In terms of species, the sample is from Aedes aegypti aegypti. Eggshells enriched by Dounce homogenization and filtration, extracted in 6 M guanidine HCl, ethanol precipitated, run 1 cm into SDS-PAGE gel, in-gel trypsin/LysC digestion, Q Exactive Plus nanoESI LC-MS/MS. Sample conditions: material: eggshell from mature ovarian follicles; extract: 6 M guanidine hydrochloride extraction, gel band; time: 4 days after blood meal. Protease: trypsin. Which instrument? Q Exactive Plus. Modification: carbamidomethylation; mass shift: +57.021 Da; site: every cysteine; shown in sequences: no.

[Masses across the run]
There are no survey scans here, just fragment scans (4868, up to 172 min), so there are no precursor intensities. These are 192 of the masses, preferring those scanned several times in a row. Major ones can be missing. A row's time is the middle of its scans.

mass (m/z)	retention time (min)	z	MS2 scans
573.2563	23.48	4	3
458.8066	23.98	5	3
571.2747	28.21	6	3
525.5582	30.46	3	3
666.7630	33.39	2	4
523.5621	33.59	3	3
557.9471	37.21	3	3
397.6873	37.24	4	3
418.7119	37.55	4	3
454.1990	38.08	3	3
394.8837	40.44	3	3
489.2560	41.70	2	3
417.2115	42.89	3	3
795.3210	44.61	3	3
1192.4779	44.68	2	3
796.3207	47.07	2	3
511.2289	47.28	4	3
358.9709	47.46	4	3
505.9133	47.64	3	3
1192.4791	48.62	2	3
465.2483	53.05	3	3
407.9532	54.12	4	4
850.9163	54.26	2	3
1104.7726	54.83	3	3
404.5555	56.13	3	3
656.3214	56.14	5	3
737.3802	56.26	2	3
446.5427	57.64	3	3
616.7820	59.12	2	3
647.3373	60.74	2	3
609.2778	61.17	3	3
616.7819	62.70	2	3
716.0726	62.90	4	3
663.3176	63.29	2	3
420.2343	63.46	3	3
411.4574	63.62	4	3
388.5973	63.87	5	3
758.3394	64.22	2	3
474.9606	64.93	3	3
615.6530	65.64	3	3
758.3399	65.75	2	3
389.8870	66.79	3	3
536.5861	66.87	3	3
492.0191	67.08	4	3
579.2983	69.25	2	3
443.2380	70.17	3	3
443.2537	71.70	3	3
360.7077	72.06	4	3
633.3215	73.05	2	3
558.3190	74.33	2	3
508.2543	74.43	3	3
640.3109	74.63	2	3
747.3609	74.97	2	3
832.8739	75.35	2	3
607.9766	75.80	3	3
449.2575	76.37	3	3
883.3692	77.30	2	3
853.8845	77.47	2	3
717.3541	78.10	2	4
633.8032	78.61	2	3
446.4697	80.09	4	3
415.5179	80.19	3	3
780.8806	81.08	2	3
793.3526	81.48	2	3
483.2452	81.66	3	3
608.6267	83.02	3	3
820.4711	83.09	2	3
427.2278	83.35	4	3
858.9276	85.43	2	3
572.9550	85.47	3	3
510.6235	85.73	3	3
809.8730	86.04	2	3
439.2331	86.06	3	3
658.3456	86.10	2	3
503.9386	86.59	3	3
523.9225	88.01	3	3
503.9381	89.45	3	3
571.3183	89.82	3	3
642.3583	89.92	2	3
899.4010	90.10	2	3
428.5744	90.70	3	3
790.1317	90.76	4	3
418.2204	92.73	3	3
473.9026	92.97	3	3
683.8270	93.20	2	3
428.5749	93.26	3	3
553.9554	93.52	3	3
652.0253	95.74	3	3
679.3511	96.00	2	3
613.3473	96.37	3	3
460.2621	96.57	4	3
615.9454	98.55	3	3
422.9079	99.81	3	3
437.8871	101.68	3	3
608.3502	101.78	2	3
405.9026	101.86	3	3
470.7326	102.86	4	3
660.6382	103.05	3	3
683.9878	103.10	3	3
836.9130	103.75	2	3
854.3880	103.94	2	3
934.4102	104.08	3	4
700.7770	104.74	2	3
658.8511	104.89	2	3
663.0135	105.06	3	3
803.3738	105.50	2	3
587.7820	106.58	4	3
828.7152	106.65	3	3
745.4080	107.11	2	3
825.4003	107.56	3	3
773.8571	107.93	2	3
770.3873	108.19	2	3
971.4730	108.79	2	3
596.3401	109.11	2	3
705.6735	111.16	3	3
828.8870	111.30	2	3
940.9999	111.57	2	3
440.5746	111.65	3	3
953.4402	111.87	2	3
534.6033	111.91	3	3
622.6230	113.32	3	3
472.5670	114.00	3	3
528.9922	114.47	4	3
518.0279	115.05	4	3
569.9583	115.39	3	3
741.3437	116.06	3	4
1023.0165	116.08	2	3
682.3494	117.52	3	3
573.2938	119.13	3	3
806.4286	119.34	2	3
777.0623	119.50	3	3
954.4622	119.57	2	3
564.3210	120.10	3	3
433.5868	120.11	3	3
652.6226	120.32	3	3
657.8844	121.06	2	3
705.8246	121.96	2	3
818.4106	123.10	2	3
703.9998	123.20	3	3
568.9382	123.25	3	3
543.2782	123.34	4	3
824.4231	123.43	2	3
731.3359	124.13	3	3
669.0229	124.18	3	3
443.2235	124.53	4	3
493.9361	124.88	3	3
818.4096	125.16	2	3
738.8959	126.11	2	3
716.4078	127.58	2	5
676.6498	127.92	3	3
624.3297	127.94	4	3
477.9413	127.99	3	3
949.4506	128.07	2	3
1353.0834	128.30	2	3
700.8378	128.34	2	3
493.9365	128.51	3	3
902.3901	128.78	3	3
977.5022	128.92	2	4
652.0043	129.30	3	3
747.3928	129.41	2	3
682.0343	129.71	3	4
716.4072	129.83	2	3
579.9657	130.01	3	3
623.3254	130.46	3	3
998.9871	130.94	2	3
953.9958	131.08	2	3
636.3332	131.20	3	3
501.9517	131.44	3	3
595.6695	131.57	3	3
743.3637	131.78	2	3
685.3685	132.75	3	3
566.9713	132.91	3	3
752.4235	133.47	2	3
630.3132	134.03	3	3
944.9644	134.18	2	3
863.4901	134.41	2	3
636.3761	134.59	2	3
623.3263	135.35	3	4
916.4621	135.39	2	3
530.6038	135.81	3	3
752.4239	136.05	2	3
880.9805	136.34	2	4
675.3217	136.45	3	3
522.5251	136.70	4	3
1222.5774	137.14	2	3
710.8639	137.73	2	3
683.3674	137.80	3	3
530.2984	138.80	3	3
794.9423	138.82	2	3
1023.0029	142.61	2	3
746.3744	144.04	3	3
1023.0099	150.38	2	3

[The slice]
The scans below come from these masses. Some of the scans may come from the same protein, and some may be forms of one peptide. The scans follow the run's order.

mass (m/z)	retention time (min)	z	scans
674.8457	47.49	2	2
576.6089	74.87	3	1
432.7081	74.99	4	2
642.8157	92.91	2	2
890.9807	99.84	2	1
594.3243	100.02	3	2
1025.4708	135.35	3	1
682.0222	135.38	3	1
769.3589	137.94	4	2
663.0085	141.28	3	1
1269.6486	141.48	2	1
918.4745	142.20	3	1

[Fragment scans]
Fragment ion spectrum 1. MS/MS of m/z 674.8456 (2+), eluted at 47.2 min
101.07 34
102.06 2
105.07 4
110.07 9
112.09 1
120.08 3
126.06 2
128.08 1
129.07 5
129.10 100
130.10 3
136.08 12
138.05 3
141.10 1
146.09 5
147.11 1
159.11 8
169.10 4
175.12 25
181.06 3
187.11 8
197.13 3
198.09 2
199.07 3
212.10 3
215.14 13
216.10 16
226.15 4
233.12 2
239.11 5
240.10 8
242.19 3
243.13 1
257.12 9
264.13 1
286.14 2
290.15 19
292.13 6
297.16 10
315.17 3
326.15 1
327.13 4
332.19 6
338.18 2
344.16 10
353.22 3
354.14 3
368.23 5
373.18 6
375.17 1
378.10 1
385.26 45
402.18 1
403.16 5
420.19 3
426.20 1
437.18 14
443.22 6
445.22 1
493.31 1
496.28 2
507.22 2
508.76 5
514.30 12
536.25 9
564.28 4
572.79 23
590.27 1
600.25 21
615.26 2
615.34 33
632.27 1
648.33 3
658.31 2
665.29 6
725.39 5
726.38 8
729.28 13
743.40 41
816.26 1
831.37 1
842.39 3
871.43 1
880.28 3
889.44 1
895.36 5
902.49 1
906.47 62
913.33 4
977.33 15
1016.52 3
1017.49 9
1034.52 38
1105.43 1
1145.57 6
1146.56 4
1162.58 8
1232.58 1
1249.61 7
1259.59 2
Match: VSQQYQTEPLR, 99%
Annotation: Imm-Q 101.07, Imm-E 102.06, Imm-R-NH3 112.09, Imm-Y 136.08, a2 159.11, b2-H2O 169.10, y1 175.12, b2 187.11, internal SQ-H2O 198.09, internal SQ 216.10, internal QQ 257.12, internal QY-CO 264.13, internal QY 292.13, b3-H2O 297.16, b3 315.17, internal SQQ-H2O 326.15, internal SQQ 344.16, y3-NH3 368.23, y3 385.26, internal QQY 420.19, b4-NH3 426.20, b4 443.22, y7-NH3(2+) 445.22, y4-H2O 496.28, internal SQQY 507.22, y8-H2O(2+) 508.76, y4 514.30, y9-H2O(2+) 572.79, y5 615.34, y6-H2O 725.39, y6-NH3 726.38, y6 743.40, y7-NH3 889.44, y7 906.47, y8-H2O 1016.52, y8-NH3 1017.49, y8 1034.52, y9 1162.58, y10-NH3 1232.58, y10 1249.61

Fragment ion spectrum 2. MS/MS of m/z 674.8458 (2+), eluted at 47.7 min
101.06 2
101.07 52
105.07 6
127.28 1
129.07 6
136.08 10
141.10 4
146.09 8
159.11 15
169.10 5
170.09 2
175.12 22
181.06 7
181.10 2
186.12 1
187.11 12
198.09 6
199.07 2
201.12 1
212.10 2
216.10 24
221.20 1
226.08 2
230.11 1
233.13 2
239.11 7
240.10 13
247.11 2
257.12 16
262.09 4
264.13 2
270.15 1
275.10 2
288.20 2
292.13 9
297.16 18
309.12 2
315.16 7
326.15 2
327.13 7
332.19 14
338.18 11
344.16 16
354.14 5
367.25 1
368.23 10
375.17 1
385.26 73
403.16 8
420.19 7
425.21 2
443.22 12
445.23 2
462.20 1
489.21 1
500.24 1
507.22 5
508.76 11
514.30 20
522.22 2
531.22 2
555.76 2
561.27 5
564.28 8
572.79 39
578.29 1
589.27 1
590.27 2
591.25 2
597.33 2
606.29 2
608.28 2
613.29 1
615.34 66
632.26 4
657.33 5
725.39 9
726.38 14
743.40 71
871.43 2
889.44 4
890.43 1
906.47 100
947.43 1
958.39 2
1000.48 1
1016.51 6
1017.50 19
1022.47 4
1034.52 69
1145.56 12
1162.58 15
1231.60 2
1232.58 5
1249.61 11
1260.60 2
The same precursor as scan 1. The peaks in common include that scan's y3, y4, y5, y6, y7, y8, y9 and y10.
Match: VSQQYQTEPLR, 99%
Annotation: Imm-Q 101.07, Imm-Y 136.08, a2 159.11, b2-H2O 169.10, y1 175.12, b2 187.11, internal SQ-H2O 198.09, internal QT-H2O 212.10, internal SQ 216.10, internal QT 230.11, internal QQ 257.12, internal QY-CO 264.13, y2 288.20, internal QY 292.13, b3-H2O 297.16, b3 315.16, internal SQQ-H2O 326.15, internal SQQ 344.16, y3-H2O 367.25, y3-NH3 368.23, y3 385.26, internal QQY 420.19, b4-H2O 425.21, b4 443.22, y7-NH3(2+) 445.23, internal SQQY 507.22, y8-H2O(2+) 508.76, y4 514.30, y9-H2O(2+) 572.79, a5 578.29, y5-H2O 597.33, b5 606.29, y5 615.34, y6-H2O 725.39, y6-NH3 726.38, y6 743.40, y7-NH3 889.44, y7 906.47, y8-H2O 1016.51, y8-NH3 1017.50, y8 1034.52, y9-NH3 1145.56, y9 1162.58, y10-H2O 1231.60, y10-NH3 1232.58, y10 1249.61

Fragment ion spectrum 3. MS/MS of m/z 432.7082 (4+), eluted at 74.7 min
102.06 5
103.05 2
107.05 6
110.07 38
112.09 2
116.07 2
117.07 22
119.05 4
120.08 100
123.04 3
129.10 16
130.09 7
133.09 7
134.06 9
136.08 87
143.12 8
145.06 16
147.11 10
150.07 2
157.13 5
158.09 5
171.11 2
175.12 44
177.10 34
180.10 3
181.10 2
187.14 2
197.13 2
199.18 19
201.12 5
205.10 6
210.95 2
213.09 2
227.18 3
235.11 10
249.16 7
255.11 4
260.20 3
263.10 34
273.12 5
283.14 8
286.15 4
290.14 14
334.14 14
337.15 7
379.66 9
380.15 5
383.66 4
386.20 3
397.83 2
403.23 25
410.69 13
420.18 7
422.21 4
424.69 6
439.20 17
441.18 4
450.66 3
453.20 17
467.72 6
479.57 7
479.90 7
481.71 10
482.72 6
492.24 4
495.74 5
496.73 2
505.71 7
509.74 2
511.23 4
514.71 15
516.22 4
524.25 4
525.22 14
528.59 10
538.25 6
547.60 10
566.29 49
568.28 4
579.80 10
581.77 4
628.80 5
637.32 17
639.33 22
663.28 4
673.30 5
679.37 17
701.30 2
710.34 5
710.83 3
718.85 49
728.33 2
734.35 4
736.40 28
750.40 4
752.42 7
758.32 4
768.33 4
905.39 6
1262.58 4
Match: SGFYDREHGLYLDR, 99%
Annotation: Imm-E 102.06, Imm-H 110.07, Imm-R-NH3 112.09, a2 117.07, Imm-F 120.08, Imm-Y 136.08, internal GL-CO 143.12, b2 145.06, y1-NH3 158.09, internal GL 171.11, y1 175.12, internal GF-CO 177.10, internal GF 205.10, y2-NH3 273.12, internal RE 286.15, y2 290.14, y3-NH3 386.20, y3 403.23, y11(3+) 479.57, y11(3+)+i 479.90, b9-H2O(2+) 516.22, b9(2+) 525.22, y12(3+) 528.59, y13(3+) 547.60, y4 566.29, y9(2+) 579.80, b10(2+) 581.77, y10-NH3(2+) 628.80, y10(2+) 637.32, y5 679.37, y11-NH3(2+) 710.34, b12-H2O(2+) 710.83, y11(2+) 718.85, y6 736.40

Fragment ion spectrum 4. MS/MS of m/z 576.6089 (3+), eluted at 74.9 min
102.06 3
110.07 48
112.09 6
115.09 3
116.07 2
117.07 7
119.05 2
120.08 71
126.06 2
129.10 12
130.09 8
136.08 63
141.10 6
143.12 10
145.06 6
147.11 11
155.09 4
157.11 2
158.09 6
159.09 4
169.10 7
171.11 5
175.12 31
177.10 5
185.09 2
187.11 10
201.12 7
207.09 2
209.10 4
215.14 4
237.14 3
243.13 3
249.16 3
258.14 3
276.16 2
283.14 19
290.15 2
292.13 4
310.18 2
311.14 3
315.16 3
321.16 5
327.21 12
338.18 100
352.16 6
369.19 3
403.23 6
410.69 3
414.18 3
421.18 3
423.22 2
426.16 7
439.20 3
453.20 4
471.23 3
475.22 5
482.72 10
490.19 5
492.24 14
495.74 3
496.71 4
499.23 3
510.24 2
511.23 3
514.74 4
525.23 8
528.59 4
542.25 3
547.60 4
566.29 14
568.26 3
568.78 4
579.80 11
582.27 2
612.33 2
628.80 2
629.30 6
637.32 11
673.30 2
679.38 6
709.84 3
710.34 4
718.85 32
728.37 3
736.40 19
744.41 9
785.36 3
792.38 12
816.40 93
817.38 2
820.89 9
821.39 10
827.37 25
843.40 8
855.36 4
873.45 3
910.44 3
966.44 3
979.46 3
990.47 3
The same neutral mass as scan 3, at another charge and at about the same time. Shared peaks include that scan's y4, y5, y6, y9(2+), y10(2+), y11(2+), y12(3+) and y13(3+).
Match: SGFYDREHGLYLDR, 99%
Annotation: Imm-E 102.06, Imm-H 110.07, Imm-R-NH3 112.09, a2 117.07, Imm-F 120.08, Imm-Y 136.08, internal GL-CO 143.12, b2 145.06, y1-H2O 157.11, y1-NH3 158.09, internal GL 171.11, y1 175.12, internal FY-CO 283.14, y2 290.15, b3 292.13, internal FY 311.14, y3 403.23, internal FYD 426.16, internal HGLY 471.23, b8(2+) 496.71, b9(2+) 525.23, y12(3+) 528.59, y13(3+) 547.60, y4 566.29, y9(2+) 579.80, internal FYDR 582.27, y10-NH3(2+) 628.80, y10(2+) 637.32, y5 679.38, y11-H2O(2+) 709.84, y11-NH3(2+) 710.34, y11(2+) 718.85, y6 736.40, y12(2+) 792.38, y13(2+) 820.89, y13(2+)+i 821.39, a7 827.37, b7 855.36, y7 873.45

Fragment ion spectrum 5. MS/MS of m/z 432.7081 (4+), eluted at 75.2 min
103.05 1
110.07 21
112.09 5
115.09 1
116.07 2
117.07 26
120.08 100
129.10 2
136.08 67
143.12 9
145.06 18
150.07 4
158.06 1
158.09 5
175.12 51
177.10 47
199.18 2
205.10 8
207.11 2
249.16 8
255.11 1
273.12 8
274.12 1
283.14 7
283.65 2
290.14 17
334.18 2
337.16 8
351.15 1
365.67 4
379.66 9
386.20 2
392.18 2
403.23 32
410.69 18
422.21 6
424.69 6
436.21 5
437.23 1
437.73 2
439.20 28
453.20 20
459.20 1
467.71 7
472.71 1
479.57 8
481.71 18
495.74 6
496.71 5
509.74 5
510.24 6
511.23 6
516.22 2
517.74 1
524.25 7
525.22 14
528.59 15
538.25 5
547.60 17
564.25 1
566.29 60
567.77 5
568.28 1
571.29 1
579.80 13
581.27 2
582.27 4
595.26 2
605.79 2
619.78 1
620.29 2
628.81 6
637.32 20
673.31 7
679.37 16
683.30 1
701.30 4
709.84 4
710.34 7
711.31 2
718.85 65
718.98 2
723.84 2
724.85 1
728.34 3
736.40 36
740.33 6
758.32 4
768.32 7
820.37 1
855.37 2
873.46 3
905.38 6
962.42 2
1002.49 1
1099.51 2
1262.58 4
The same precursor as scan 3. Shared peaks include scan 3's y5, y6, y9(2+), y10(2+), y11(2+), y11(3+), y12(3+) and y13(3+).
Match: SGFYDREHGLYLDR, 99%
Annotation: Imm-H 110.07, Imm-R-NH3 112.09, a2 117.07, Imm-F 120.08, Imm-Y 136.08, b2 145.06, y1-NH3 158.09, y1 175.12, internal GF-CO 177.10, internal GF 205.10, y2-NH3 273.12, b3-H2O 274.12, y4(2+) 283.65, y2 290.14, internal GLY 334.18, y3-NH3 386.20, y3 403.23, y7(2+) 437.23, y11(3+) 479.57, b8(2+) 496.71, b9-H2O(2+) 516.22, b9(2+) 525.22, y12(3+) 528.59, y13(3+) 547.60, y4 566.29, y9-NH3(2+) 571.29, y9(2+) 579.80, internal FYDR 582.27, y10-NH3(2+) 628.81, y10(2+) 637.32, y5 679.37, y11-H2O(2+) 709.84, y11-NH3(2+) 710.34, y11(2+) 718.85, y6 736.40, y7 873.46

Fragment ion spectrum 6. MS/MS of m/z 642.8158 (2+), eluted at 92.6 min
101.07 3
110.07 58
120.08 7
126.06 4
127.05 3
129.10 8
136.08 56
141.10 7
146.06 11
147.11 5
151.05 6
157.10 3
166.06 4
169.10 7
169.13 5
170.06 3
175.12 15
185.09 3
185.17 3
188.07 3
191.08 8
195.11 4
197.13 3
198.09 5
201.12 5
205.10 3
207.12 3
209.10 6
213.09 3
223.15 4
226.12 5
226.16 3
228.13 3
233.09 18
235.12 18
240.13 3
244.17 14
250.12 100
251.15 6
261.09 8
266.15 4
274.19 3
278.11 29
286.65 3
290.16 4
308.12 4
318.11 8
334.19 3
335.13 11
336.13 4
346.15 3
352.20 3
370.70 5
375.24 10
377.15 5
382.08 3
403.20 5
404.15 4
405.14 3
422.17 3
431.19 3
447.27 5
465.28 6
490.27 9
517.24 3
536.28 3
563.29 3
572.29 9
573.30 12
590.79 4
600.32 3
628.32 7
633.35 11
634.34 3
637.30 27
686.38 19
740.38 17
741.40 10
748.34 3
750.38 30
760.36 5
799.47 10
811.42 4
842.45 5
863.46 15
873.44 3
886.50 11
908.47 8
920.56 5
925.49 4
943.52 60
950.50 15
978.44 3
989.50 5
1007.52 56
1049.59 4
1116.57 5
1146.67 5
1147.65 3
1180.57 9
Match: NYGSLLM(+15.99)DTVR, 99%
Annotation: Imm-Y 136.08, y1 175.12, internal SL 201.12, a2 250.12, b2-NH3 261.09, y2 274.19, b2 278.11, internal YGS 308.12, b3-NH3 318.11, b3 335.13, y3 375.24, b4-H2O 404.15, b4-NH3 405.14, b4 422.17, y4 490.27, b5-H2O 517.24, y5-CH4SO 573.30, y5 637.30, y6-CH4SO 686.38, y6 750.38, y7-CH4SO 799.47, y7 863.46, y8-CH4SO 886.50, y9-CH4SO 943.52, y8 950.50, y9-H2O 989.50, y9 1007.52

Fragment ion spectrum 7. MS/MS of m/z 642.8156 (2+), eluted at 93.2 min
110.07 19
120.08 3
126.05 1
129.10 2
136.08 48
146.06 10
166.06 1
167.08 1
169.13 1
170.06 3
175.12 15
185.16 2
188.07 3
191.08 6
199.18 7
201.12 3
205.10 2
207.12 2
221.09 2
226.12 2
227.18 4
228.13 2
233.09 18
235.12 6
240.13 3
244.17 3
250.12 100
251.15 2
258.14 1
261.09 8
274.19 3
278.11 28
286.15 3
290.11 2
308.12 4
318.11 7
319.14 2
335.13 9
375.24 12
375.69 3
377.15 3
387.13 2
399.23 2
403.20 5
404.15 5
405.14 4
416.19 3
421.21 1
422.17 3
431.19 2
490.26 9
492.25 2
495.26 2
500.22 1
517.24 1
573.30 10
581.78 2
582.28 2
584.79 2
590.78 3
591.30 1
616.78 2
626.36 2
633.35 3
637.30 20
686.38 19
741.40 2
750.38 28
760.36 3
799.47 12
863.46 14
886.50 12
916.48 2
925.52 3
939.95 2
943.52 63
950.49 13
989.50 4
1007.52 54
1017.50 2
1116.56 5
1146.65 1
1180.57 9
The same precursor as scan 6. Shared peaks include that scan's y2, y3, y4, y5, y6, y7, y8 and y9.
Match: NYGSLLM(+15.99)DTVR, 99%
Annotation: Imm-Y 136.08, y1 175.12, internal LL-CO 199.18, internal SL 201.12, internal YG 221.09, internal LL 227.18, internal GSL-H2O 240.13, a2 250.12, internal GSL 258.14, b2-NH3 261.09, y2 274.19, b2 278.11, internal YGS-H2O 290.11, internal YGS 308.12, b3-NH3 318.11, b3 335.13, y3 375.24, y6(2+) 375.69, b4-H2O 404.15, b4-NH3 405.14, internal YGSL 421.21, b4 422.17, y4 490.26, y9-H2O(2+) 495.26, b5-H2O 517.24, y5-CH4SO 573.30, y5 637.30, y6-CH4SO 686.38, y6 750.38, y7-CH4SO 799.47, y7 863.46, y8-CH4SO 886.50, y9-CH4SO 943.52, y8 950.49, y9-H2O 989.50, y9 1007.52

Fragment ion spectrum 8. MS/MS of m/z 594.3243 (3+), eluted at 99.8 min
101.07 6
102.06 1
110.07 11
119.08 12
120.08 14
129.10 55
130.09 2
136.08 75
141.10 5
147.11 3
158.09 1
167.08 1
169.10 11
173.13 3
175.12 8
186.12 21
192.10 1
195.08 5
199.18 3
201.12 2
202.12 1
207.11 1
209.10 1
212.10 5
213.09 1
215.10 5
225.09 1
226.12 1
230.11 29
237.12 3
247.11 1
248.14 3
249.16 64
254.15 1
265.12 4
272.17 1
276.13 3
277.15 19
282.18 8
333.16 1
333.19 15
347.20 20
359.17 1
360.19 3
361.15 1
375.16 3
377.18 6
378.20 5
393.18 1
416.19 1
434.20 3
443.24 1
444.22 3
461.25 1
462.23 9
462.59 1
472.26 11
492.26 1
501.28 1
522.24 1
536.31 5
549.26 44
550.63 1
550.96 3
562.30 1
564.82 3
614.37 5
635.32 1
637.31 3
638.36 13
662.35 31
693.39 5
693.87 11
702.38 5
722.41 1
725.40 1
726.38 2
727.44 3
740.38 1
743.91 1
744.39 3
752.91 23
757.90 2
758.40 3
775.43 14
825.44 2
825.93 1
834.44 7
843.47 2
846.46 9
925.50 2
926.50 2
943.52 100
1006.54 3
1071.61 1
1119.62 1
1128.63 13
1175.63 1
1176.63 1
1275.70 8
Match: LYTQFGKPALLSDATR, 99%
Annotation: Imm-Q 101.07, Imm-F 120.08, Imm-Y 136.08, internal PA-CO 141.10, y1-NH3 158.09, internal PA 169.10, internal LS-CO 173.13, y1 175.12, internal GK 186.12, internal LS 201.12, internal TQ-CO 202.12, internal TQ-H2O 212.10, internal TQ 230.11, internal YT-CO 237.12, internal YT-H2O 247.11, internal QF-CO 248.14, a2 249.16, internal YT 265.12, internal QF 276.13, b2 277.15, internal PAL 282.18, internal QFG 333.16, internal FGK 333.19, y3 347.20, internal TQF-H2O 359.17, b3-H2O 360.19, internal YTQ-H2O 375.16, internal TQF 377.18, b3 378.20, internal YTQ 393.18, internal TQFG 434.20, y4-H2O 444.22, internal QFGK 461.25, y4 462.23, y9(2+) 472.26, y10(2+) 536.31, y5 549.26, y11(2+) 564.82, b5-H2O 635.32, y12(2+) 638.36, y6 662.35, y13-H2O(2+) 693.39, y13-NH3(2+) 693.87, y13(2+) 702.38, y14-H2O(2+) 743.91, b14-H2O(2+) 744.39, y14(2+) 752.91, y7-NH3 758.40, y7 775.43, y15-H2O(2+) 825.44, y15-NH3(2+) 825.93, y15(2+) 834.44, y8 846.46, y9-H2O 925.50, y9-NH3 926.50, y9 943.52, b9 1006.54, y10 1071.61, b10 1119.62, y11 1128.63, y12 1275.70

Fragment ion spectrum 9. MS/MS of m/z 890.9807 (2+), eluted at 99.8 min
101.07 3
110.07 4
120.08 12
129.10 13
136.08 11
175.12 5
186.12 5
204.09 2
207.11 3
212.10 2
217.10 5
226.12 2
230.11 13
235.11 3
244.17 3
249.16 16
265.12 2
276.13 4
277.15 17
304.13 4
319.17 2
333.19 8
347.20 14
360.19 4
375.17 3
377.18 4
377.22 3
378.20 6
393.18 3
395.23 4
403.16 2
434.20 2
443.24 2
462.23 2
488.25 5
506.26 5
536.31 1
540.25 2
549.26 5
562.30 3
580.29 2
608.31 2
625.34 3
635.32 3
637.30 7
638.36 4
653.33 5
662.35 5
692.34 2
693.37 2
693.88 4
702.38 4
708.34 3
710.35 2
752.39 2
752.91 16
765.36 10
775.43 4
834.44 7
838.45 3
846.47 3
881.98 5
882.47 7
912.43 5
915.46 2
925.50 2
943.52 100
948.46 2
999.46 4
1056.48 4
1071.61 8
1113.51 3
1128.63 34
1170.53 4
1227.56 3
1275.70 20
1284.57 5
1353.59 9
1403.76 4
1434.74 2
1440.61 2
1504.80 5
Same neutral mass as scan 8, in a different charge state and at about the same time. Recurring here: scan 8's y10, y10(2+), y11, y12, y12(2+), y13(2+), y14(2+) and y15(2+).
Match: LYTQFGKPALLSDATR, 99%
Annotation: Imm-Q 101.07, Imm-F 120.08, Imm-Y 136.08, y1 175.12, internal GK 186.12, internal TQ-H2O 212.10, internal TQ 230.11, a2 249.16, internal YT 265.12, internal QF 276.13, b2 277.15, internal FGK 333.19, y3 347.20, b3-H2O 360.19, internal YTQ-H2O 375.17, b3 378.20, internal YTQ 393.18, internal TQFG 434.20, y4 462.23, b4-H2O 488.25, b4 506.26, y10(2+) 536.31, y5 549.26, a5 625.34, b5-H2O 635.32, y12(2+) 638.36, b5 653.33, y6 662.35, b6-H2O 692.34, y13-H2O(2+) 693.37, y13-NH3(2+) 693.88, y13(2+) 702.38, b6 710.35, y14(2+) 752.91, y7 775.43, y15(2+) 834.44, b7 838.45, y8 846.47, precursor-H2O(2+) 881.98, precursor-NH3(2+) 882.47, y9-H2O 925.50, y9 943.52, y10 1071.61, y11 1128.63, y12 1275.70, y13 1403.76, y14 1504.80

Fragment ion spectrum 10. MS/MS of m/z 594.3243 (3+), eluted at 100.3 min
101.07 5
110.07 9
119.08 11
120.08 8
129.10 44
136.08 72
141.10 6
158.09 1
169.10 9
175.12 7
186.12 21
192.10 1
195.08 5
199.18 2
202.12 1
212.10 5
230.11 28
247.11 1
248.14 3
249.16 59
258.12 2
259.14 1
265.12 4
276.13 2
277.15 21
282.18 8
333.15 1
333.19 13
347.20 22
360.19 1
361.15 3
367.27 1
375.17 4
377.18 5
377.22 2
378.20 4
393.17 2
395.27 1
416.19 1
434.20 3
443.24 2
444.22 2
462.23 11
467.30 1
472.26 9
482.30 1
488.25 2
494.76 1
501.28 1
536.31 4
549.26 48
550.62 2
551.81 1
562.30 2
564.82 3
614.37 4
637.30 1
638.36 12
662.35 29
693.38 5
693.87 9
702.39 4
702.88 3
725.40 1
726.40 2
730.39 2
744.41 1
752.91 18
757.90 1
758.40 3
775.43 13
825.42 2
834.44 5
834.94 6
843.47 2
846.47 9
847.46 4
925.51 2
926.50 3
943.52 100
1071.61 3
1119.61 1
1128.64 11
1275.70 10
Same precursor as scan 8. Shared peaks include scan 8's y10(2+), y11, y11(2+), y12, y12(2+), y13(2+), y14(2+) and y15(2+).
Match: LYTQFGKPALLSDATR, 99%
Annotation: Imm-Q 101.07, Imm-F 120.08, Imm-Y 136.08, internal PA-CO 141.10, y1-NH3 158.09, internal PA 169.10, y1 175.12, internal GK 186.12, internal TQ-CO 202.12, internal TQ-H2O 212.10, internal TQ 230.11, internal YT-H2O 247.11, internal QF-CO 248.14, a2 249.16, internal YT 265.12, internal QF 276.13, b2 277.15, internal PAL 282.18, internal QFG 333.15, internal FGK 333.19, y3 347.20, b3-H2O 360.19, internal YTQ-H2O 375.17, internal TQF 377.18, b3 378.20, internal YTQ 393.17, internal PALL 395.27, internal TQFG 434.20, y4-H2O 444.22, y4 462.23, y9(2+) 472.26, b4-H2O 488.25, b9-H2O(2+) 494.76, y10(2+) 536.31, y5 549.26, y11(2+) 564.82, y12(2+) 638.36, y6 662.35, y13-H2O(2+) 693.38, y13-NH3(2+) 693.87, y13(2+) 702.39, y14(2+) 752.91, y7-NH3 758.40, y7 775.43, y15(2+) 834.44, y15(2+)+i 834.94, y8 846.47, y9-H2O 925.51, y9-NH3 926.50, y9 943.52, y10 1071.61, b10 1119.61, y11 1128.64, y12 1275.70

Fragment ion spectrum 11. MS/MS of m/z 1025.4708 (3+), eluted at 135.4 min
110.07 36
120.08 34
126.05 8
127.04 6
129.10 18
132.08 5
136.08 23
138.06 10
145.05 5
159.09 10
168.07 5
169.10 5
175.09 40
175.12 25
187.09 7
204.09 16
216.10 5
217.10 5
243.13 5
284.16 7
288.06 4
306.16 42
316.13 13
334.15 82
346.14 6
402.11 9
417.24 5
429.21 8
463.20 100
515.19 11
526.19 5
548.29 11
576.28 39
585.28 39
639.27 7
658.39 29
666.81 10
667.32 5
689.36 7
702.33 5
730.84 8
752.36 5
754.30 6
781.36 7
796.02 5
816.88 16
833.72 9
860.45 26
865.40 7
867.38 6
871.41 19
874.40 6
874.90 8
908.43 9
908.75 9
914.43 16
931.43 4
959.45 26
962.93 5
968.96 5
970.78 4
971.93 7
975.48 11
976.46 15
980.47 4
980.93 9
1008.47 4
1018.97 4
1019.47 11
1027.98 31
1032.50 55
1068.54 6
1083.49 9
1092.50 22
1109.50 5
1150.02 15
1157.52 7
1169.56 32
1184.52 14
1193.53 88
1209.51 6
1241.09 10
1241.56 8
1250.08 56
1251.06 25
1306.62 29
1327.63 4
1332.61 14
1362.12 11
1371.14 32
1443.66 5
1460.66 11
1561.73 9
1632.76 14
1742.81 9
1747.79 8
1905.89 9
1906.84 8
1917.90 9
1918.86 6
Match: FWEIISDEHGIDATGAYHGDSDLQLER, 99%
Annotation: Imm-H 110.07, Imm-F 120.08, Imm-Y 136.08, Imm-W 159.09, y1 175.12, internal EI 243.13, a2 306.16, internal WE 316.13, b2 334.15, y3 417.24, internal WEI 429.21, b3 463.20, a4 548.29, b4 576.28, y10(2+) 585.28, y5 658.39, y11(2+) 666.81, b5 689.36, y12(2+) 702.33, y13(2+) 730.84, y14(2+) 781.36, y15(2+) 816.88, y7 860.45, y24(3+) 871.41, y16(2+) 874.40, y16(2+)+i 874.90, y25(3+) 914.43, y18(2+) 959.45, y8 975.48, y26(3+) 976.46, y19-H2O(2+) 1018.97, precursor-H2O(3+) 1019.47, y19(2+) 1027.98, y9 1032.50, y20-H2O(2+) 1083.49, y20(2+) 1092.50, y21(2+) 1150.02, b9 1157.52, y10 1169.56, y22-H2O(2+) 1184.52, y22(2+) 1193.53, y23-NH3(2+) 1241.56, y23(2+) 1250.08, y24(2+) 1306.62, b11 1327.63, y11 1332.61, y25-H2O(2+) 1362.12, y25(2+) 1371.14, y13-NH3 1443.66, y14 1561.73, y15 1632.76, b16 1742.81, y16 1747.79, y18 1917.90

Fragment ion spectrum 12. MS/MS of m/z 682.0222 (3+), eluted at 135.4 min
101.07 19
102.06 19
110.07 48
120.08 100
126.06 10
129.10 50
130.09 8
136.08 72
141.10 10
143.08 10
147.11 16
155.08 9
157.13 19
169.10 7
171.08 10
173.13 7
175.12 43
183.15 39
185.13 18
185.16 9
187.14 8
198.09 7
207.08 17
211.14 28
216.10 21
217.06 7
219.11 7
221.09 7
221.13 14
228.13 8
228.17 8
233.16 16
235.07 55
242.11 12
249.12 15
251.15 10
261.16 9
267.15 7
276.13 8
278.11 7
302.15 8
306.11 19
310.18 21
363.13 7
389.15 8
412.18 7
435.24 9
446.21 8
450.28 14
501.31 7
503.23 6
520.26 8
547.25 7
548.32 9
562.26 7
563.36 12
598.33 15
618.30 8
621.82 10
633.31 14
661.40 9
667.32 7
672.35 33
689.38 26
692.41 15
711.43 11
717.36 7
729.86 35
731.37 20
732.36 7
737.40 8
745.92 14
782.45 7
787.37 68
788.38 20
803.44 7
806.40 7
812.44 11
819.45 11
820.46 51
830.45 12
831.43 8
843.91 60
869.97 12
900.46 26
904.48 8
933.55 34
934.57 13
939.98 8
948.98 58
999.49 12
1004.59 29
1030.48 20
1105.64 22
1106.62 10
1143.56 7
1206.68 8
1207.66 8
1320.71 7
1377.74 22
Match: M(+15.99)SATFIGNTTAIQEIFKR, 95%
Annotation: Imm-Q 101.07, Imm-E 102.06, Imm-F 120.08, b2-CH4SO 171.08, y1 175.12, a2 207.08, b2-H2O 217.06, b2 235.07, b3-CH4SO 242.11, a3 278.11, b3 306.11, b4-H2O 389.15, y3 450.28, y4 563.36, b6 667.32, y12(2+) 689.38, y5 692.41, y13-NH3(2+) 737.40, y13(2+) 745.92, y6-NH3 803.44, y14(2+) 819.45, y6 820.46, y15(2+) 869.97, y7 933.55, y8 1004.59, y9 1105.64, y10 1206.68, y11 1320.71, y12 1377.74

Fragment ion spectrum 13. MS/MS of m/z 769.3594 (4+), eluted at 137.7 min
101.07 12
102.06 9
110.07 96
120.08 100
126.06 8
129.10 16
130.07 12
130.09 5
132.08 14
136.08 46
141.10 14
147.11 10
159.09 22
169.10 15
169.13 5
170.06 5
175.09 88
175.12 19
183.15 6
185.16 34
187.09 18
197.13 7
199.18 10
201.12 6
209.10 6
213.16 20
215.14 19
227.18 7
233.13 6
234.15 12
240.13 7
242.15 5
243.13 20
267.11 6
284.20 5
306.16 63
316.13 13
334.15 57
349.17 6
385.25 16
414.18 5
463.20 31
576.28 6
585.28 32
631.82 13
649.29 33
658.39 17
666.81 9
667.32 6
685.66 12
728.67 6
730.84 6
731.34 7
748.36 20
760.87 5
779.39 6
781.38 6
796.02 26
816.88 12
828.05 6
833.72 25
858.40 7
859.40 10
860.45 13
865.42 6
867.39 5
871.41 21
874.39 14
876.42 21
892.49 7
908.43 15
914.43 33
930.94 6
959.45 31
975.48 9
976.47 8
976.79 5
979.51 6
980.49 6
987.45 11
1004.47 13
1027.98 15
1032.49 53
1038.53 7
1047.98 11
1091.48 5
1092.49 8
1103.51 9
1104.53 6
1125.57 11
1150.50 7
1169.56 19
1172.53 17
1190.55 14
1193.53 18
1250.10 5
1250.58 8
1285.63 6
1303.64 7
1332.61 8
The same neutral mass as scan 11, in a different charge state, but 2 min later. Recurring here: scan 11's y15(2+), y16(2+), y18(2+), y19(2+), y20(2+), y22(2+), y24(3+) and y25(3+).
Match: FWEIISDEHGIDATGAYHGDSDLQLER, 99%
Annotation: Imm-Q 101.07, Imm-E 102.06, Imm-H 110.07, Imm-F 120.08, Imm-Y 136.08, Imm-W 159.09, y1 175.12, internal II-CO 199.18, internal IS 201.12, internal EI-CO 215.14, internal II 227.18, internal LQ 242.15, internal EI 243.13, internal EH 267.11, a2 306.16, internal WE 316.13, b2 334.15, b3 463.20, b4 576.28, y10(2+) 585.28, y5 658.39, y11(2+) 666.81, y19(3+) 685.66, y20(3+) 728.67, y13(2+) 730.84, y13(2+)+i 731.34, y22(3+) 796.02, y15(2+) 816.88, y23(3+) 833.72, y7 860.45, y24(3+) 871.41, y16(2+) 874.39, y25(3+) 914.43, y17(2+) 930.94, y18(2+) 959.45, y8 975.48, y19(2+) 1027.98, y9 1032.49, y20(2+) 1092.49, y10 1169.56, y22(2+) 1193.53, y11 1332.61

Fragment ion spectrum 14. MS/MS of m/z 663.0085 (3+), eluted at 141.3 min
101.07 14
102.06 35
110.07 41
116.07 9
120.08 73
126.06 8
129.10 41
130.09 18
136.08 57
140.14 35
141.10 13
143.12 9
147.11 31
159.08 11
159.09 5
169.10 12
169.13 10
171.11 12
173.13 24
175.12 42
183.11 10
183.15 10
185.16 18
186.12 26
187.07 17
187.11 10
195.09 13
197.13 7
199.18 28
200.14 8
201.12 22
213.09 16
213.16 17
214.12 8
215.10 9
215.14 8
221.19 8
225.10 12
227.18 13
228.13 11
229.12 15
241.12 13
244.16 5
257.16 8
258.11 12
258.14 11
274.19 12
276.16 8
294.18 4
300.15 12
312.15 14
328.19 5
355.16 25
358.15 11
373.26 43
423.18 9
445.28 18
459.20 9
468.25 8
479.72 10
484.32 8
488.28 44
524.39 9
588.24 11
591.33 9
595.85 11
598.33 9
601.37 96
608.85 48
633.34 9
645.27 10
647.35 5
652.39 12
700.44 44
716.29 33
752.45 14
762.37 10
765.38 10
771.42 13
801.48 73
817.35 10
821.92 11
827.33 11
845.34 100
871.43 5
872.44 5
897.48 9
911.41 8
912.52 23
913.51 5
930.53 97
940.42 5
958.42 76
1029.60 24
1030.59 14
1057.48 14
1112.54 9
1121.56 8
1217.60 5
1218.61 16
Match: GHYTEGAELVETVLDVVR, 99%
Annotation: Imm-E 102.06, Imm-H 110.07, Imm-Y 136.08, internal EG-CO 159.08, internal TV-CO 173.13, y1 175.12, internal TV-H2O 183.11, internal LV-CO 185.16, internal EG 187.07, internal DV-CO 187.11, b2 195.09, internal TV 201.12, internal LV 213.16, internal DV 215.10, internal VE 229.12, y2-NH3 257.16, internal EGA 258.11, y2 274.19, internal VLD 328.19, b3 358.15, y3 373.26, b8(2+) 423.18, b4 459.20, b9(2+) 479.72, y4 488.28, b5 588.24, y5 601.37, b6 645.27, y6 700.44, b7 716.29, y7 801.48, a8 817.35, b8-H2O 827.33, b8 845.34, y8-H2O 912.52, y8-NH3 913.51, y8 930.53, b9-H2O 940.42, b9 958.42, y9 1029.60, b10 1057.48

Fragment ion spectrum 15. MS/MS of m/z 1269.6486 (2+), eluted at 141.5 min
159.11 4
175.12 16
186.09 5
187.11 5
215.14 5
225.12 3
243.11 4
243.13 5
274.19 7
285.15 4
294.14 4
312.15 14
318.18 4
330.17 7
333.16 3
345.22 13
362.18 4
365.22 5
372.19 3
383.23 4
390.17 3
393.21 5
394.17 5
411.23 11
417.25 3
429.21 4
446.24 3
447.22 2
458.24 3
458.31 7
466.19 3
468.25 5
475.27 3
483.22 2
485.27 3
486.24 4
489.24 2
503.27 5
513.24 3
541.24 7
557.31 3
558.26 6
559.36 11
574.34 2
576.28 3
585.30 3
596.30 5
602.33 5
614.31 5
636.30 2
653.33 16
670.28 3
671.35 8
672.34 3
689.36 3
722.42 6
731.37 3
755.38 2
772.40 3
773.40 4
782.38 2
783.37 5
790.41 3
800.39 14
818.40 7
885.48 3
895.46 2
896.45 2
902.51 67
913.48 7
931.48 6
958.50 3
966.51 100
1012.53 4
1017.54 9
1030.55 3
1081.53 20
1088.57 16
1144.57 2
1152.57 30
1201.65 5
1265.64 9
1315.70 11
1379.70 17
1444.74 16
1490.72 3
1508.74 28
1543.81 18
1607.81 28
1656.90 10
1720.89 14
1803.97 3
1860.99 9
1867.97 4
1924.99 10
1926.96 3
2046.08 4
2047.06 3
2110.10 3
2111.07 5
Match: ELSVGQGFIVENIADPM(+15.99)YTLAVR, 99%
Annotation: internal SV-CO 159.11, y1 175.12, internal GQ 186.09, internal SV 187.11, a2 215.14, b2-H2O 225.12, internal GQG 243.11, b2 243.13, y2 274.19, internal VGQ 285.15, b3-H2O 312.15, internal GFI 318.18, b3 330.17, internal QGF 333.16, y3 345.22, internal SVGQ 372.19, internal GQGF 390.17, b4-H2O 411.23, internal GFIV 417.25, internal QGFI 446.24, y4 458.31, b5-H2O 468.25, y5 559.36, b6-H2O 596.30, b6 614.31, b7-H2O 653.33, y6 722.42, a8 790.41, b8-H2O 800.39, b8 818.40, y8-CH4SO 902.51, b9-H2O 913.48, b9 931.48, y8 966.51, y9-CH4SO 1017.54, b10 1030.55, y9 1081.53, y10-CH4SO 1088.57, y10 1152.57, y11-CH4SO 1201.65, y12-CH4SO 1315.70, y12 1379.70, y13-CH4SO 1444.74, y13-H2O 1490.72, y13 1508.74, y14-CH4SO 1543.81, y14 1607.81, y15-CH4SO 1656.90, y15 1720.89, y16-CH4SO 1803.97, y17-CH4SO 1860.99, y16 1867.97, y17 1924.99

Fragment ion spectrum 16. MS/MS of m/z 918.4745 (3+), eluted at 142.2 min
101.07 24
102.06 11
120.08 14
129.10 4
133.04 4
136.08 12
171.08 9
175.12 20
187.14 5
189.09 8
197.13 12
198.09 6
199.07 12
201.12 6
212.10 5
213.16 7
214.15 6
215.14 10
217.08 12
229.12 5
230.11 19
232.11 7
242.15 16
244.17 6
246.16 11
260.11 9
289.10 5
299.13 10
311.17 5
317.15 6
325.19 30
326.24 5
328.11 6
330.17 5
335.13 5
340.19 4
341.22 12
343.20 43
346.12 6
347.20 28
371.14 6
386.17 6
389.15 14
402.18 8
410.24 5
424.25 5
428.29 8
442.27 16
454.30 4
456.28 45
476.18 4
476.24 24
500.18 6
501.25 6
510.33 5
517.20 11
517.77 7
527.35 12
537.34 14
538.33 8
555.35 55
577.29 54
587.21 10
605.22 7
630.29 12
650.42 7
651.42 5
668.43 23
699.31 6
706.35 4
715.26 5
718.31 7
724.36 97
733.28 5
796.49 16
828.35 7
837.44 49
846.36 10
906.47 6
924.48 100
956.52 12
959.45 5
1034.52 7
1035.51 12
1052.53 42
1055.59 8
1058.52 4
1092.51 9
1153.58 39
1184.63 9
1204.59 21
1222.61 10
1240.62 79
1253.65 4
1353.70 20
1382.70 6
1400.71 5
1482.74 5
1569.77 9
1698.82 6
Match: LTQLVLQCVESEISTQSLFTETAR, 99%
Annotation: Imm-Q 101.07, Imm-E 102.06, Imm-F 120.08, Imm-C(cam) 133.04, internal ST-H2O 171.08, y1 175.12, a2 187.14, internal ST 189.09, b2-H2O 197.13, internal ES-H2O 199.07, internal IS 201.12, internal LV 213.16, internal QL-CO 214.15, b2 215.14, internal ES 217.08, y4-NH3(2+) 230.11, internal CV-CO 232.11, internal QL 242.15, y2 246.16, internal CV 260.11, internal QC 289.10, internal STQ-H2O 299.13, internal STQ 317.15, b3-H2O 325.19, internal LVL 326.24, internal ESE-H2O 328.11, internal SEI 330.17, internal QLV 341.22, b3 343.20, internal ESE 346.12, y3 347.20, internal CVE-H2O 371.14, internal CVE 389.15, internal LQC 402.18, a4 428.29, internal TQLV 442.27, internal QLVL 454.30, b4 456.28, internal CVES 476.18, y4 476.24, internal VLQC 501.25, y9-H2O(2+) 517.77, a5 527.35, b5-H2O 537.34, b5 555.35, y5 577.29, b6-H2O 650.42, b6 668.43, y6-H2O 706.35, y6 724.36, b7 796.49, y7 837.44, y8-H2O 906.47, y8 924.48, b8 956.52, y9-H2O 1034.52, y9-NH3 1035.51, y9 1052.53, b9 1055.59, y10 1153.58, b10 1184.63, y11-H2O 1222.61, y11 1240.62, b11-H2O 1253.65, y12 1353.70, b12-H2O 1382.70, b12 1400.71, y13 1482.74, y14 1569.77, y15 1698.82

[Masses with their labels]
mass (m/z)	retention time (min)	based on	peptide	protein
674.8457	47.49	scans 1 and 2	VSQQYQTEPLR	AAEL000377-PA (Q17PF9)
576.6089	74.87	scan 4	SGFYDREHGLYLDR	AAEL000377-PA (Q17PF9)
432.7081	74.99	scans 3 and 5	SGFYDREHGLYLDR	AAEL000377-PA (Q17PF9)
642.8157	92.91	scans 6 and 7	NYGSLLM(+15.99)DTVR	AAEL000377-PA (Q17PF9)
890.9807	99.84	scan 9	LYTQFGKPALLSDATR	AAEL000377-PA (Q17PF9)
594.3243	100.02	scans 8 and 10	LYTQFGKPALLSDATR	AAEL000377-PA (Q17PF9)
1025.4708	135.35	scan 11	FWEIISDEHGIDATGAYHGDSDLQLER	Tubulin beta chain (A0A1S4F336)
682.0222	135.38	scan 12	M(+15.99)SATFIGNTTAIQEIFKR	a variant or close relative of Tubulin beta chain (A0A1S4F336)
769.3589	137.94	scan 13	FWEIISDEHGIDATGAYHGDSDLQLER	Tubulin beta chain (A0A1S4F336)
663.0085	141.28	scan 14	GHYTEGAELVETVLDVVR	a variant or close relative of Tubulin beta chain (A0A1S4F336)
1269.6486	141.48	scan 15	ELSVGQGFIVENIADPM(+15.99)YTLAVR	AAEL000377-PA (Q17PF9)
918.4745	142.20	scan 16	LTQLVLQCVESEISTQSLFTETAR	AAEL000377-PA (Q17PF9)

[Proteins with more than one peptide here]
- Scans 1, 2, 3, 4, 5, 6, 7, 8, 9, 10, 15 and 16: 6 peptides of AAEL000377-PA (AaeL_AAEL000377, Q17PF9). These scans cover residues 135-145, 174-226 and 232-266 of its 315 residues.
- Scans 11, 12, 13 and 14: 3 peptides of Tubulin beta chain (AaeL_AAEL002851, A0A1S4F336) or of its close relatives.